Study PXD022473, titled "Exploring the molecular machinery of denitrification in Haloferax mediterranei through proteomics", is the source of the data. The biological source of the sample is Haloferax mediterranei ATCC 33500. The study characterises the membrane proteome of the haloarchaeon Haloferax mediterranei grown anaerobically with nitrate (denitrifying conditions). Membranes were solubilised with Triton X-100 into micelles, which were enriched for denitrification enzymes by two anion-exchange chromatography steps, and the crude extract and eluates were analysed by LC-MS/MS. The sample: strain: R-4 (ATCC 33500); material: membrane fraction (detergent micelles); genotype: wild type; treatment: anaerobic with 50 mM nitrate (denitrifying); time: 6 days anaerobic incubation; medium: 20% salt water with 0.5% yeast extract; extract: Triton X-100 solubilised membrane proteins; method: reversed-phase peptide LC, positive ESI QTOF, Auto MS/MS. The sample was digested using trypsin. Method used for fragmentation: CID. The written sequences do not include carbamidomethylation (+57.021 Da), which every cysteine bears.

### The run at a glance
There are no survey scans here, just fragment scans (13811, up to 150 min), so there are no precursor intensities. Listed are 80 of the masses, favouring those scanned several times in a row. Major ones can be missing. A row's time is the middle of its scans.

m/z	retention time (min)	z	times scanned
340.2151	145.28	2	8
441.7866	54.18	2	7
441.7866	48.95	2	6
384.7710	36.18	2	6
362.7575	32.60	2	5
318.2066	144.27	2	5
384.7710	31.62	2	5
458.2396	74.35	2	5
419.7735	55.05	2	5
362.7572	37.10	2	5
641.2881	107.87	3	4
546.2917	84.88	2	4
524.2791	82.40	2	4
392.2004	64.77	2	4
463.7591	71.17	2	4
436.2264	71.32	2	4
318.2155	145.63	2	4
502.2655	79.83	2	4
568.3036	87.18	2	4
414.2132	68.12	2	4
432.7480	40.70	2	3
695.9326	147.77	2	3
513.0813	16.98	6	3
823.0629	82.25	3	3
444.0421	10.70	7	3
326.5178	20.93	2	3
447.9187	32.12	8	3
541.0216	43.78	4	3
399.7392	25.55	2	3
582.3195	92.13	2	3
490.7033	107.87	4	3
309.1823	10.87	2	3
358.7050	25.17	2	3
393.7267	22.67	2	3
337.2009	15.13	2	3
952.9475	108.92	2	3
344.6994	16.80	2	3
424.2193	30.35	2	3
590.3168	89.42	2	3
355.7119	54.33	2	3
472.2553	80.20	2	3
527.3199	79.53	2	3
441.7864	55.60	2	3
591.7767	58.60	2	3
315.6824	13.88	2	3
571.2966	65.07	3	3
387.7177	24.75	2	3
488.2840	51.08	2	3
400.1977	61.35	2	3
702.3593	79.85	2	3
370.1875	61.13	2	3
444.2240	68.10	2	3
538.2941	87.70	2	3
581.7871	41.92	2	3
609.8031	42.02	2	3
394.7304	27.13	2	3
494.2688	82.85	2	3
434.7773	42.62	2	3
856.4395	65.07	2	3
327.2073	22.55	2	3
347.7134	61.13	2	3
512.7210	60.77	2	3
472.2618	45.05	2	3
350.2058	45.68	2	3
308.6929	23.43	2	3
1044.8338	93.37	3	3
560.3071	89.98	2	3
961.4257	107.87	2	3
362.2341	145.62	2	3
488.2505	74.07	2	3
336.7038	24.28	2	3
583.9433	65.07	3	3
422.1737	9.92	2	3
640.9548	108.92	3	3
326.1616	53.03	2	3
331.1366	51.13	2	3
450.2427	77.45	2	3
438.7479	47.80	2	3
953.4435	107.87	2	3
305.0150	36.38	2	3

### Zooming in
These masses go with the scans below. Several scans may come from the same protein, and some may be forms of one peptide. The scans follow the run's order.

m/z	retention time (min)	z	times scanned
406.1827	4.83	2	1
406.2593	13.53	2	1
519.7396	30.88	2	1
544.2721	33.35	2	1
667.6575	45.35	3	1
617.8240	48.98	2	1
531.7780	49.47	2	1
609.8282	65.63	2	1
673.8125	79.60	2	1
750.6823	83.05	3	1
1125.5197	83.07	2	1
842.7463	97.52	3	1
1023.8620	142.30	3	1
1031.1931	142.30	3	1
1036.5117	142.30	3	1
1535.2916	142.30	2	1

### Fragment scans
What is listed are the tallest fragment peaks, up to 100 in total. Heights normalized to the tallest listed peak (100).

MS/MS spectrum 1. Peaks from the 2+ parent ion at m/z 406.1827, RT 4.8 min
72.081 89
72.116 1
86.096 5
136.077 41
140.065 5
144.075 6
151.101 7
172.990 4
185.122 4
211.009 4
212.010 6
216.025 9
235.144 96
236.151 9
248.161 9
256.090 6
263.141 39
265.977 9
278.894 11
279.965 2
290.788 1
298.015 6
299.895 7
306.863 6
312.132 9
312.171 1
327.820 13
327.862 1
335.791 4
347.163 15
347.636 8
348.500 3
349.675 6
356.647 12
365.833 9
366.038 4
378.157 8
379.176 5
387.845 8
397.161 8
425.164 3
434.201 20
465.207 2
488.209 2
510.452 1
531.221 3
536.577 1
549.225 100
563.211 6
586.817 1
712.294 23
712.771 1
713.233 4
Annotated peaks: y5 549.23, a2 235.14, immonium V 72.08, immonium Y 136.08, b2 263.14, y6 712.29, y4 434.20, y3 347.16, y6^2 356.65, y5-H2O 531.22, b4 465.21
Sequence: VYDSGDR
Probability: 0.90

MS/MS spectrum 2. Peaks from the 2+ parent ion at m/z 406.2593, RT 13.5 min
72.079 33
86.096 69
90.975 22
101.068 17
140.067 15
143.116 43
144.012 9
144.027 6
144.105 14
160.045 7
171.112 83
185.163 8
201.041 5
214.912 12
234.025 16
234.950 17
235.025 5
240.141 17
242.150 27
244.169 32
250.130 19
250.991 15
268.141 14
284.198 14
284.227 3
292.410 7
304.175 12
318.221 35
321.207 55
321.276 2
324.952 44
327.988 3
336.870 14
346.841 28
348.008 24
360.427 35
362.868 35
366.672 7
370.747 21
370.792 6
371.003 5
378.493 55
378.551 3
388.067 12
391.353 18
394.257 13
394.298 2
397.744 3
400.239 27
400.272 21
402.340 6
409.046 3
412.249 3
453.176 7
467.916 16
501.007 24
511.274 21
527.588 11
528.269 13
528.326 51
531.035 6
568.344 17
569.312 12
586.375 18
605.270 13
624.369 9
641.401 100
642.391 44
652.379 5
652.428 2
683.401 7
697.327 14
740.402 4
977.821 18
Annotated peaks: y5 641.40, b2 171.11, immonium L/I 86.10, y5^2 321.21, y4 528.33, a2 143.12, immonium V 72.08, y2 244.17, y3 400.27, y6^2 370.75, b3 284.20, b4 412.25, p-NH3^2 397.74
Sequence: AVIQRPK
Probability: 0.90

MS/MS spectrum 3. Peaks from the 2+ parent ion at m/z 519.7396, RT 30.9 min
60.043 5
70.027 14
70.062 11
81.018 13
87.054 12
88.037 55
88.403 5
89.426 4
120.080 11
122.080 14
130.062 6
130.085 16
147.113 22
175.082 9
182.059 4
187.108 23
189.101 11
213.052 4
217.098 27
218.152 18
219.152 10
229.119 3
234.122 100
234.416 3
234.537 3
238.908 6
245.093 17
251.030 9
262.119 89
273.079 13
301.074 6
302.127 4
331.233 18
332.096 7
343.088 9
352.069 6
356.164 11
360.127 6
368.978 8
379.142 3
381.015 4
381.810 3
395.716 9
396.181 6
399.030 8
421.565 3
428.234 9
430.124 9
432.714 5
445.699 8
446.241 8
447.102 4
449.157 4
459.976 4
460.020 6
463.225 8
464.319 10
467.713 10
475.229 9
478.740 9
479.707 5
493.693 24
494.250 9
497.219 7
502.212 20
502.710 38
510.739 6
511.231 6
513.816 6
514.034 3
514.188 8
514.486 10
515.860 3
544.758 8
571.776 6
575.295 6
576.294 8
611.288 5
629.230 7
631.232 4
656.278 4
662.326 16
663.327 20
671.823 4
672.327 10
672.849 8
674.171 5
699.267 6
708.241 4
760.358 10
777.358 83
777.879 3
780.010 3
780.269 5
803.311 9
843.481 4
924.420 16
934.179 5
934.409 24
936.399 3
Annotated peaks: a2 234.12, b2 262.12, y7 777.36, y1 147.11, y2 218.15, y3 331.23, b2-NH3 245.09, y1-NH3 130.09, y6 662.33, y8 924.42, a1 87.05, immonium F 120.08, b7-H2O 803.31, p-NH3^2 511.23, p-H2O^2 510.74, y5 575.30, immonium S 60.04, b6 708.24
Sequence: NFDSEDIAK
Probability: 0.99

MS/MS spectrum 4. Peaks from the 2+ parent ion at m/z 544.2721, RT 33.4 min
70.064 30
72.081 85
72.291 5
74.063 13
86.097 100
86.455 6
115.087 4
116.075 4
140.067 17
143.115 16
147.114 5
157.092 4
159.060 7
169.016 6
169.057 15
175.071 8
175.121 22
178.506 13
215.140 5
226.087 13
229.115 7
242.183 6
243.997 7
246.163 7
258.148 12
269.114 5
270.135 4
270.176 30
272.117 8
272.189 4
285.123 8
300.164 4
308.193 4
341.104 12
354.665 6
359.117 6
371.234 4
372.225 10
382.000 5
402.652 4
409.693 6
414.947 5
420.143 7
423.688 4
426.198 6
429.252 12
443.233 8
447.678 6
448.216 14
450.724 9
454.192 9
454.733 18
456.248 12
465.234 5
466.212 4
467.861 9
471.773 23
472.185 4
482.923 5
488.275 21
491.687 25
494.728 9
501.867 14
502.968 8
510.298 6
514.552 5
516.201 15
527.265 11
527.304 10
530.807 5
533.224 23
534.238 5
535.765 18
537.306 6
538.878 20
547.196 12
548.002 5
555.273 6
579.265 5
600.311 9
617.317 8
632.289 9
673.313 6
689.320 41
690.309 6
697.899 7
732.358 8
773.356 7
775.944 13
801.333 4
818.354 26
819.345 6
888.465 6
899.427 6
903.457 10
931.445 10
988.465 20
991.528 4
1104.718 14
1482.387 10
Annotated peaks: immonium L/I 86.10, immonium V 72.08, y6 689.32, y7 818.35, y4 533.22, y1 175.12, y9 988.47, p-NH3^2 535.77, y4-NH3 516.20, b5 456.25, y8 931.45, y5 632.29, y7^2 409.69, b6-H2O 537.31, a3 242.18, END internal 359.12, y7-NH3 801.33
Sequence: VGLEGVENDR
Probability: 0.99

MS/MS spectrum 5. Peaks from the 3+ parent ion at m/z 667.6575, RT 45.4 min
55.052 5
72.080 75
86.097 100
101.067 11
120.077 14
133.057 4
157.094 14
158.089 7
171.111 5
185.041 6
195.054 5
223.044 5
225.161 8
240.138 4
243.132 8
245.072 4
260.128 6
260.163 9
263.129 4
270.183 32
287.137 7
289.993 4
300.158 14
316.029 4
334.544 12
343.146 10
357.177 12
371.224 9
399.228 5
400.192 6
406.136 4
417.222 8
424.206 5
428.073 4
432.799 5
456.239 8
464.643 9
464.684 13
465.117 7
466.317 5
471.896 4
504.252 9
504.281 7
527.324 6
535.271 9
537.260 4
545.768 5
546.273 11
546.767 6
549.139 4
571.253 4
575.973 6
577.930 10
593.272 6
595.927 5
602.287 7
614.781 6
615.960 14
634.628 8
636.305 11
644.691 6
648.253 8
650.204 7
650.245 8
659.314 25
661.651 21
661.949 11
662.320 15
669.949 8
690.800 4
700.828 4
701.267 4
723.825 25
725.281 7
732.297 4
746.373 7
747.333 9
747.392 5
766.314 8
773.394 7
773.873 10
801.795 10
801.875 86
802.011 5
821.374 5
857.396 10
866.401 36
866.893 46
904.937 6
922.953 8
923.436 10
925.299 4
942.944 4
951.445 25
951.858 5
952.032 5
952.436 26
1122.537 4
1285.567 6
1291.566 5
Annotated peaks: immonium L/I 86.10, y15^2 801.88, immonium V 72.08, y16^2 866.40, b3 270.18, y18^2 951.45, y12^2 659.31, y13^2 723.83, p-H2O^3 661.65, GLEG internal 357.18, y16-H2O^2 857.40, y16^3 577.93, b10^2 535.27, y5 504.25, y4 417.22, y17^2 922.95, LE internal 243.13, b5 456.24, y1-NH3 158.09, y7 746.37, y11^2 602.29, y4-NH3 400.19, b18-H2O^2 904.94, GL internal 171.11, b4 399.23, b16^2 821.37, y18-NH3^2 942.94, b11-H2O 1122.54
Sequence: VGLEGVENDRADELSGGQR
Probability: 0.99

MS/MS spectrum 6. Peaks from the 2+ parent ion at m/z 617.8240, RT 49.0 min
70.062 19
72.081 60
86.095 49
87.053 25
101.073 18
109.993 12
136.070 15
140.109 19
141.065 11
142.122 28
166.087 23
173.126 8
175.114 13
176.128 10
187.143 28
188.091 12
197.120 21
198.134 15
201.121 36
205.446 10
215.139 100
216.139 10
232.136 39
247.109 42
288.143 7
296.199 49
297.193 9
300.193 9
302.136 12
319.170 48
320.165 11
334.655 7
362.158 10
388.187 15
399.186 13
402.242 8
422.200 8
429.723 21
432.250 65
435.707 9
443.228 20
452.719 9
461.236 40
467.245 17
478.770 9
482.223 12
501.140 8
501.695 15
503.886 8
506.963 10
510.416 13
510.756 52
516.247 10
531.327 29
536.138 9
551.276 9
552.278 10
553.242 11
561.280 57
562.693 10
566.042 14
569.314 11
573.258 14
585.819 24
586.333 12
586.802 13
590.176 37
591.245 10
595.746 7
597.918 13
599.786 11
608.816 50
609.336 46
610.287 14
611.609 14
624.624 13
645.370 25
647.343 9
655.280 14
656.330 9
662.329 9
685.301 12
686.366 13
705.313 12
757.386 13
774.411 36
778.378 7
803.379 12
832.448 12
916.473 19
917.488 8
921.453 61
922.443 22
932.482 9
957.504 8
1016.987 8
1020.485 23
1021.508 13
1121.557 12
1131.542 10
Annotated peaks: b2 215.14, y4 432.25, y8 921.45, immonium V 72.08, y10^2 561.28, y9^2 510.76, p-H2O^2 608.82, immonium L/I 86.10, b3-H2O 296.20, y3 319.17, VM[Oxidation] internal 247.11, b4 461.24, y2 232.14, y7 774.41, TV internal 201.12, y5 531.33, a2 187.14, y6 645.37, b4-H2O 443.23, b8 916.47, y7-NH3 757.39, y10 1121.56, b7 803.38, y10-H2O^2 552.28, y8-NH3^2 452.72, TV-CO internal 173.13
Sequence: LTVM[Oxidation]ENVLSGR
Probability: 0.99

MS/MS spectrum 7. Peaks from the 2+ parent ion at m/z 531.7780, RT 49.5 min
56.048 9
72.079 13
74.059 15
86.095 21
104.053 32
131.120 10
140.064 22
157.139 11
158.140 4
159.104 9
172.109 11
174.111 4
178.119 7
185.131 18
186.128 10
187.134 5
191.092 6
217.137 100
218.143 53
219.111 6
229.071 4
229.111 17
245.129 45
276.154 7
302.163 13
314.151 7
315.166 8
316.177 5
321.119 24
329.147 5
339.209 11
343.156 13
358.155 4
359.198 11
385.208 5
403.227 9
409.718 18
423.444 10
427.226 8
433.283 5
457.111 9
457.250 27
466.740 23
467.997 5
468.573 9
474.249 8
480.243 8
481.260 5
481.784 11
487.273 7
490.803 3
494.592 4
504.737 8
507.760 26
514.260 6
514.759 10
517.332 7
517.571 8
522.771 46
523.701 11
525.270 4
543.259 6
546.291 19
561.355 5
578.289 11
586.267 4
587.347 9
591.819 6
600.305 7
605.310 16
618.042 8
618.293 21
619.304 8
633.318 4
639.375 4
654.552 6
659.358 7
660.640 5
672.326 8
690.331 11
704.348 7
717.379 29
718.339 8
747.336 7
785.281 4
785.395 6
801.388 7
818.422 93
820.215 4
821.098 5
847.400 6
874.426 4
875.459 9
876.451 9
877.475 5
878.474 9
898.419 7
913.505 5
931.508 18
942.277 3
Annotated peaks: none
Sequence: none found

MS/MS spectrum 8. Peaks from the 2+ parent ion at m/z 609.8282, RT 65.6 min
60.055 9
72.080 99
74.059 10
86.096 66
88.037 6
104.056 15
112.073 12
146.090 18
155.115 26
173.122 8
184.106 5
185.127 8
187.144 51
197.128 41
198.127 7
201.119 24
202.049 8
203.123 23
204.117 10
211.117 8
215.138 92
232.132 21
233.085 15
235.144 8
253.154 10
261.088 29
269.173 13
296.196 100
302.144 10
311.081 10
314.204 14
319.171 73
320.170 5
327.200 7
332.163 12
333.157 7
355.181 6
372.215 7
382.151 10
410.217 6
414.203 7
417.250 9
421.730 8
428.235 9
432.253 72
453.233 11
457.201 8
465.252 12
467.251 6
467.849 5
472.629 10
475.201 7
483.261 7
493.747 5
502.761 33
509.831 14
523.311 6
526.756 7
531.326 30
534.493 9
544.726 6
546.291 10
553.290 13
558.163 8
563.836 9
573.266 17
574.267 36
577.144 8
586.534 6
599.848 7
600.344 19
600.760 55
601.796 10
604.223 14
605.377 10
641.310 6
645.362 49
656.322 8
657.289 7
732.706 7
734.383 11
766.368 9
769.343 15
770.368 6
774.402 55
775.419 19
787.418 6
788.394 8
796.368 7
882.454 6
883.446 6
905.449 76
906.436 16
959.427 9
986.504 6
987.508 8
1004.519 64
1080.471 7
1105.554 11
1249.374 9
Compared with scan 6, the neutral mass is about 15.99 Da lighter. Recurring here: that scan's b2, y3, y4, y5, y6 and y7. Shifted by that mass, divided by the ion's charge: scan 6's y8 to 905.45, y9^2 to 502.76, y10 to 1105.55, y10^2 to 553.29.
Annotated peaks: b3-H2O 296.20, immonium V 72.08, b2 215.14, y8 905.45, y3 319.17, y4 432.25, immonium L/I 86.10, y9 1004.52, y7 774.40, a2 187.14, y6 645.36, b2-H2O 197.13, y9^2 502.76, y5 531.33, ME internal 261.09, immonium M 104.06, b3 314.20, y10^2 553.29, TVM internal 332.16, y10 1105.55, y8^2 453.23, immonium T 74.06, y3-NH3 302.14, b9 987.51, NVL internal 327.20, b7-NH3 770.37, b8-NH3 883.45, b8-H2O 882.45, y9-H2O 986.50, y9-H2O^2 493.75
Sequence: LTVMENVLSGR
Probability: 0.99

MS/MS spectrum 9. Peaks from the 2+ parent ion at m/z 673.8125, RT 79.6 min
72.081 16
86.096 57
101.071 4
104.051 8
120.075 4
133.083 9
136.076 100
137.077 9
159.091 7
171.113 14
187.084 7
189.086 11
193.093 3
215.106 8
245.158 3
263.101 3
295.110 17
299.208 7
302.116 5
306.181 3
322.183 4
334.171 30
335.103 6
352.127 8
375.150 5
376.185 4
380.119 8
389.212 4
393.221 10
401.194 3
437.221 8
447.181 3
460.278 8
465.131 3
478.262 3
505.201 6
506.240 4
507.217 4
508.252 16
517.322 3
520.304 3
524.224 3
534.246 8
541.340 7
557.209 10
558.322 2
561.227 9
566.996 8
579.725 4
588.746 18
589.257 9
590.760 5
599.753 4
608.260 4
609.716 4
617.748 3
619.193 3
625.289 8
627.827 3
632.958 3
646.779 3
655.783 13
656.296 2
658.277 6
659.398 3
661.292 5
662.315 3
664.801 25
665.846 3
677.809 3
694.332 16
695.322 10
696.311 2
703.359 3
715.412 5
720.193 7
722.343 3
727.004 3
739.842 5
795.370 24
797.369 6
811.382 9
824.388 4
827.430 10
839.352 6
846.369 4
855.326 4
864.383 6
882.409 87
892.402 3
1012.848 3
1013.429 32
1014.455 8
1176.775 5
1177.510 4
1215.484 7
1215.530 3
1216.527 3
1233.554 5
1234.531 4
Annotated peaks: immonium Y 136.08, y7 882.41, immonium L/I 86.10, b3 334.17, p-H2O^2 664.80, y6 795.37, YM internal 295.11, y5 694.33, y4 508.25, b2 171.11, ST internal 189.09, y3 393.22, immonium M 104.05, b5-H2O 534.25, immonium W 159.09, y7-H2O 864.38, WD internal 302.12, y10 1233.55, y10-H2O^2 608.26, y2 322.18, y10-NH3 1216.53, a3 306.18, y10-H2O 1215.53
Sequence: LGYMSTWDAFR
Probability: 0.99

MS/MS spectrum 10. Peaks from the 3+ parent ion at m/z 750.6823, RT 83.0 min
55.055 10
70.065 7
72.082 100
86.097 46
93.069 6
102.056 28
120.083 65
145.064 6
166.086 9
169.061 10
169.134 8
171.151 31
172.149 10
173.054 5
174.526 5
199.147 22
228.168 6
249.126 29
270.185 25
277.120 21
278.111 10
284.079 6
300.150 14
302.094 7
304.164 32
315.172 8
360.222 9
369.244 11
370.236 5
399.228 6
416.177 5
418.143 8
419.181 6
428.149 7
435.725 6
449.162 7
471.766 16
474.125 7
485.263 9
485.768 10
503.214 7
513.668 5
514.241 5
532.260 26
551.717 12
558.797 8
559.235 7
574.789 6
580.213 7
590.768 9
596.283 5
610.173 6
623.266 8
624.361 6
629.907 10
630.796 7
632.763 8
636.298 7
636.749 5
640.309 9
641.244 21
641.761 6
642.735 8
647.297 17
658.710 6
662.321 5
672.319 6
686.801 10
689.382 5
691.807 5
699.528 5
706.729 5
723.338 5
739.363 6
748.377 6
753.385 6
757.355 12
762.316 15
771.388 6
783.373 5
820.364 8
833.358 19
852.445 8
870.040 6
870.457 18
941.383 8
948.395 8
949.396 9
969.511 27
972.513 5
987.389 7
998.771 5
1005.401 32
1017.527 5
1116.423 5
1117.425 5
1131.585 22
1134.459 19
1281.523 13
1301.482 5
Annotated peaks: immonium V 72.08, immonium F 120.08, immonium L/I 86.10, y2 304.16, y9 1005.40, a2 171.15, immonium E 102.06, b10 969.51, b2 199.15, FE internal 277.12, y7 833.36, y10 1134.46, b9 870.46, y5 647.30, y6 762.32, y11 1281.52, b4 369.24, y8 isotope 949.40, y11-NH3^2 632.76, b9-H2O 852.45, y8 948.40, FEGD internal 449.16, y9-H2O 987.39, y9^2 503.21, b8-H2O 739.36, a3 228.17, y3 419.18, y10-NH3 1117.43, DG internal 173.05, y10-H2O 1116.42
Sequence: VVGLSDGELVFEGDADDLDER
Probability: 0.99

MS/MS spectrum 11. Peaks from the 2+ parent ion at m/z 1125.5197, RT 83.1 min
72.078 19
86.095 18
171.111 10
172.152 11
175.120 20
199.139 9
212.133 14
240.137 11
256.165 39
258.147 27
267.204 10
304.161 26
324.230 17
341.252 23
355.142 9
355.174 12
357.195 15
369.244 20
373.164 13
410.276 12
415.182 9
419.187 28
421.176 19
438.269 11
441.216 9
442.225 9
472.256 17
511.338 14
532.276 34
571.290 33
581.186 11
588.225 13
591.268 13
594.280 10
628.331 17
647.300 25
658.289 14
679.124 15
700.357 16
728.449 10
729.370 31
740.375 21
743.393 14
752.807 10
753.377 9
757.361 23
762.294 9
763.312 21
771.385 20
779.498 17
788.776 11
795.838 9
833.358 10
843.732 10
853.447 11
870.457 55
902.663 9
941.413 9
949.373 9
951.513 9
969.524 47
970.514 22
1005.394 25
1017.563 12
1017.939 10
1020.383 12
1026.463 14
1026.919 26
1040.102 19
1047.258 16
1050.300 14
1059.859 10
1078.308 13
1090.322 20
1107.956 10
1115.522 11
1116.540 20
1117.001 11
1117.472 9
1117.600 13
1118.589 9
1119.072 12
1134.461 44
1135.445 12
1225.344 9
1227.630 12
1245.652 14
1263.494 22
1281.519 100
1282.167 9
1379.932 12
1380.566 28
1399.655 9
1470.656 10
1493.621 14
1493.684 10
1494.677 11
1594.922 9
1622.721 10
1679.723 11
The same neutral mass as scan 10, in a different charge state and at about the same time. Recurring here: scan 10's b10, y2, y3, y5, y7, y9, y10 and y11.
Annotated peaks: y11 1281.52, b9 870.46, b10 969.52, y10 1134.46, b3 256.17, y4 532.28, y12 1380.57, y3 419.19, GLS internal 258.15, y2 304.16, y9 1005.39, y5 647.30, a4 341.25, b8 757.36, y11-H2O 1263.49, p-H2O^2 1116.54, b4 369.24, y1 175.12, immonium V 72.08, immonium L/I 86.10, b7 628.33, y19^2 1026.46, b12 1245.65, b12-H2O 1227.63, y13 isotope 1494.68, p-NH3^2 1117.00, b5-H2O 438.27, y15 1679.72, y13 1493.68, GL internal 171.11, y14 1622.72, y7 833.36, y19-NH3^2 1017.94, DGEL internal 415.18, y17^2 941.41, b14-H2O 1399.66, b10-H2O 951.51
Sequence: VVGLSDGELVFEGDADDLDER
Probability: 0.99

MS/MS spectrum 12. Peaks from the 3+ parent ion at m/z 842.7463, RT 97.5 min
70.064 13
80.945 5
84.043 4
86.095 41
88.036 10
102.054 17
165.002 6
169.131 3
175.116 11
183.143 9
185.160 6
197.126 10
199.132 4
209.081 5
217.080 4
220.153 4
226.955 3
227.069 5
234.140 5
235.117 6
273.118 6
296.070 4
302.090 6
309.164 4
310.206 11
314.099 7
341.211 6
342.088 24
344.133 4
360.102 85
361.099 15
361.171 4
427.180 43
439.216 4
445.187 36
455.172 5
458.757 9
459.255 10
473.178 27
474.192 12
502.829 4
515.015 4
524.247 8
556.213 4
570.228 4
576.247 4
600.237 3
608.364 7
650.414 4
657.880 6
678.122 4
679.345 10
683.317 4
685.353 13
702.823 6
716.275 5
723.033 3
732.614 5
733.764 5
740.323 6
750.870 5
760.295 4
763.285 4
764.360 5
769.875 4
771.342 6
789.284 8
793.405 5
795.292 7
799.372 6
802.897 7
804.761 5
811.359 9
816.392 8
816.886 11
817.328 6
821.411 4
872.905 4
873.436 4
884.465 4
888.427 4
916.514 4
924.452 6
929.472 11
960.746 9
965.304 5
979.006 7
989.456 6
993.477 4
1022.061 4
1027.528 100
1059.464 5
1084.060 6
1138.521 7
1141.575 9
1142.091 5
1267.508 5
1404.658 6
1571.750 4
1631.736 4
Annotated peaks: y18^2 1027.53, b3 360.10, immonium L/I 86.10, b3-H2O 342.09, a1 102.05, immonium P 70.06, y14^2 isotope 816.89, y1 175.12, y16^2 929.47, y20^2 1141.58, y7 811.36, y4 524.25, y14^2 816.39, y10 1138.52, y17^2 979.01, y6 740.32, y19^2 1084.06, y8 924.45, y12^2 702.82, y12 1404.66, y2-NH3 273.12, b2-H2O 227.07, b14-NH3^2 793.41, b4-H2O 455.17, immonium E-H2O 84.04, y14 1631.74, a2 217.08, b18-NH3^2 993.48
Sequence: EDDIPVLINIHEVDLATDYADR
Probability: 0.99

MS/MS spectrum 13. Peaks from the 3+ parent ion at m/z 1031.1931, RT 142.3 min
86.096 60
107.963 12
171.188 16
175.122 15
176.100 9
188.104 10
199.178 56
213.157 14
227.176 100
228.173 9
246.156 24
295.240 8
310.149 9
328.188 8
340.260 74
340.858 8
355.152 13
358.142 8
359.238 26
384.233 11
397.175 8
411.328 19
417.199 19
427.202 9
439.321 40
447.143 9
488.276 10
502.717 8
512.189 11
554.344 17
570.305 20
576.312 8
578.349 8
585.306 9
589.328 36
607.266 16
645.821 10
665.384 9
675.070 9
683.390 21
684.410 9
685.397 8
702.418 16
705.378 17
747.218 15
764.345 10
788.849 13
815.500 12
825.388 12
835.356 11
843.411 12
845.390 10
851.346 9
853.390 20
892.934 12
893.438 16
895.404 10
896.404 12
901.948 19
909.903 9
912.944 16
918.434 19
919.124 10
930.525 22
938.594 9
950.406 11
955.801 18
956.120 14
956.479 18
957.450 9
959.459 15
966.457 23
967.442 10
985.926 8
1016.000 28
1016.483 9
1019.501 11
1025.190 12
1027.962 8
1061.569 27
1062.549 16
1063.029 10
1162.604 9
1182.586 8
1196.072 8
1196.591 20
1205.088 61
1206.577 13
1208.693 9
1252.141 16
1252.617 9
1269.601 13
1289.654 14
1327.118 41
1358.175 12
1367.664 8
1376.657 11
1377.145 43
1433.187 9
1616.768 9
Annotated peaks: none
Sequence: unknown

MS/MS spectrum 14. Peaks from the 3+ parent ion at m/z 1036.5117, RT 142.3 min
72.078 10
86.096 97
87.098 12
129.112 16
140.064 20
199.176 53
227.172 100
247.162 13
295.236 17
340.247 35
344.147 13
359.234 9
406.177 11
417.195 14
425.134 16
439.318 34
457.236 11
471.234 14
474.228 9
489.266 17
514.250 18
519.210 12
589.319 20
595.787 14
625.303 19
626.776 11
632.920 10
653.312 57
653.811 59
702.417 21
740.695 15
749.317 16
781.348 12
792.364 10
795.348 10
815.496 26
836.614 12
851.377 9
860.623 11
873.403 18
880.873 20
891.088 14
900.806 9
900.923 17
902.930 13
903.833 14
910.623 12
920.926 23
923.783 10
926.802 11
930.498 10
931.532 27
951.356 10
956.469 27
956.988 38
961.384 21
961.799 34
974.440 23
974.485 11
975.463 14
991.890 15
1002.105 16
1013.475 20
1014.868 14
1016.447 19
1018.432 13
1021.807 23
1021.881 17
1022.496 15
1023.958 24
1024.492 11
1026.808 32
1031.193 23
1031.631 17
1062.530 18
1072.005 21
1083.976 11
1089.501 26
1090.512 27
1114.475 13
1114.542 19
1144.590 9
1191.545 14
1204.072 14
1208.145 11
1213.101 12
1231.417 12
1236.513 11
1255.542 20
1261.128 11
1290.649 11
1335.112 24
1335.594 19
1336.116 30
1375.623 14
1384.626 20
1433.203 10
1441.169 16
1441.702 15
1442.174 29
Annotated peaks: b2 227.17, immonium L/I 86.10, a2 199.18, b4 439.32, y7 815.50, y24^2 1335.11, y6 702.42, y25^2 1384.63, y5 589.32, y26^2 1441.17, immonium R 129.11, y22-H2O^2 1204.07, y25-H2O^2 1375.62, immonium L/I isotope 87.10, y8 930.50, immonium V 72.08, y3 359.23
Sequence: ILLVDEPTSALDPETSVEVMDLLTEIAR with a calcium ion in place of two protons (+37.947 Da) (unlocalised)
Probability: 0.40
Competing matches: another sequence or form (0.60)

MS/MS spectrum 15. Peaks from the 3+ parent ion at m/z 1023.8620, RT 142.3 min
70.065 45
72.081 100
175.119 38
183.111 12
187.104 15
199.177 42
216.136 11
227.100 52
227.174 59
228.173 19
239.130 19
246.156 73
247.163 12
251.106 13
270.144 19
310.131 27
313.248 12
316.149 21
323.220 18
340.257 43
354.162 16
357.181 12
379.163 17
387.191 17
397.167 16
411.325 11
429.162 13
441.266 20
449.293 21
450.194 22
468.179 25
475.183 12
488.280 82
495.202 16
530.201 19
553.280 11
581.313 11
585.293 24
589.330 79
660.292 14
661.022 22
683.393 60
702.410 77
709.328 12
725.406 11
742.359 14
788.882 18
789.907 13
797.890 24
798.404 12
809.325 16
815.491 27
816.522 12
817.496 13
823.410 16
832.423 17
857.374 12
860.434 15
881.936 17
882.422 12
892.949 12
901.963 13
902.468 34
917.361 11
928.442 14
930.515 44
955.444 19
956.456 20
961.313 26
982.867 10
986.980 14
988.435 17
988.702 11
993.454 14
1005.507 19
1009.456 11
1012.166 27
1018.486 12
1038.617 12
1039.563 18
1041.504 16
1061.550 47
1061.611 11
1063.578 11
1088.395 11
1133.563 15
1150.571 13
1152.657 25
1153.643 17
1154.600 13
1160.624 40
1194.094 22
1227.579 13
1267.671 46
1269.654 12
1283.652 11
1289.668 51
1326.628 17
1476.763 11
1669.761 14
Annotated peaks: immonium V 72.08, y4 488.28, y5 589.33, y6 702.41, y2 246.16, b6 683.39, b2 227.17, EP internal 227.10, y11 1289.67, y9 1061.55, b12 1267.67, immonium P 70.07, y8 930.52, b3 340.26, a2 199.18, y10 1160.62, y1 175.12, y7 815.49, b11 1152.66, y22^2 1194.09, SVE internal 316.15, LLVD internal 441.27, b10 1039.56, y16^2 901.96, y16-H2O^2 892.95, EVMD internal 475.18
Sequence: ILLVDEPTSALDPETSVEVMDLLTEIAR
Probability: 0.99

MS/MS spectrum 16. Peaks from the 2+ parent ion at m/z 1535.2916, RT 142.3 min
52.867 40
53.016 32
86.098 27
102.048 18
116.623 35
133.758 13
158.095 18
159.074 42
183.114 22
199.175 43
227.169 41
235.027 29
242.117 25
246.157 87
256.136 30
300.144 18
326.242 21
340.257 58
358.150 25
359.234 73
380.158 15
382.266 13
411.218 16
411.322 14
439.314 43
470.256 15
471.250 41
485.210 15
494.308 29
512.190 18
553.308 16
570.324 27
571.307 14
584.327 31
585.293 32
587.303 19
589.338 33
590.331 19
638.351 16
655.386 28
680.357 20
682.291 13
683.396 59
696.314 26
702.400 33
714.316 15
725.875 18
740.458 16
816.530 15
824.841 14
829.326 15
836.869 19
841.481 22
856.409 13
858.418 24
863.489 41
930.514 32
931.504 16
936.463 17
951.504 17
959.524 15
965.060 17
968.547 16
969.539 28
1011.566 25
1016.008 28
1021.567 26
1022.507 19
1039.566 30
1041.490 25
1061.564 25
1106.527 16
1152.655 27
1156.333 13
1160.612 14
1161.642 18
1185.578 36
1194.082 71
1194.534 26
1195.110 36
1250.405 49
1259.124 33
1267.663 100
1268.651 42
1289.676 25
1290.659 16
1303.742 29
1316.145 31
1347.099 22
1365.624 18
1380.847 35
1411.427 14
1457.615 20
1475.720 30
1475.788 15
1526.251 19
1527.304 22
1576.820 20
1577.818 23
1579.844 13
Same neutral mass as scan 15, in a different charge state and at about the same time. The peaks in common include that scan's b12, y2, y5, y8, y9, y10, y11 and y22^2.
Annotated peaks: b12 1267.66, y2 246.16, y3 359.23, y22^2 1194.08, b6 683.40, b3 340.26, y4-NH3 471.25, b8-H2O 863.49, y22-NH3^2 1185.58, y5 589.34, y8 930.51, y24^2 1316.15, b10 1039.57, y18^2 1016.01, immonium L/I 86.10, b11 1152.66, b10-H2O 1021.57, y11 1289.68, a10 1011.57, y9 1061.56, y14 isotope 1577.82, LLV internal 326.24, y14 1576.82, y1-NH3 158.10, b9 968.55, y13 1475.79, y10 1160.61
Sequence: ILLVDEPTSALDPETSVEVMDLLTEIAR
Probability: 0.99

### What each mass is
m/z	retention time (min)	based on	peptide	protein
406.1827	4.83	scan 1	VYDSGDR	phnC2
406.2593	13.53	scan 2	AVIQRPK	phnC2
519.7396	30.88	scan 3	NFDSEDIAK	phnC2
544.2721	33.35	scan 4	VGLEGVENDR	phnC2
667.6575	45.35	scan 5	VGLEGVENDRADELSGGQR	phnC2
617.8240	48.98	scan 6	LTVM[Oxidation]ENVLSGR	phnC2
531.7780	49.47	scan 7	unassigned	-
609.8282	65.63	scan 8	LTVMENVLSGR	phnC2
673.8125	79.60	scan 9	LGYMSTWDAFR	phnC2
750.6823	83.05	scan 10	VVGLSDGELVFEGDADDLDER	phnC2
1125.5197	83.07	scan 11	VVGLSDGELVFEGDADDLDER	phnC2
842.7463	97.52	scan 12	EDDIPVLINIHEVDLATDYADR	phnC2
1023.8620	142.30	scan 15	ILLVDEPTSALDPETSVEVMDLLTEIAR	phnC2
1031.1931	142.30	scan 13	unassigned	-
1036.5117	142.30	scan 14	ILLVDEPTSALDPETSVEVMDLLTEIAR plus a calcium ion in place of two protons (+37.947 Da), site not determined (only a guess)	phnC2, if the peptide is right
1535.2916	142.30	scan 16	ILLVDEPTSALDPETSVEVMDLLTEIAR	phnC2

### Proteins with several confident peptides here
- Scans 1, 2, 3, 4, 5, 6, 8, 9, 10, 11, 12, 15 and 16: 10 peptides of Phosphonate ABC transporter ATP-binding protein (phnC2, I3R6I6). These scans cover residues 10-16, 94-115, 117-125, 133-151 and 159-236 of its 264 residues. Scan 14 may belong here too.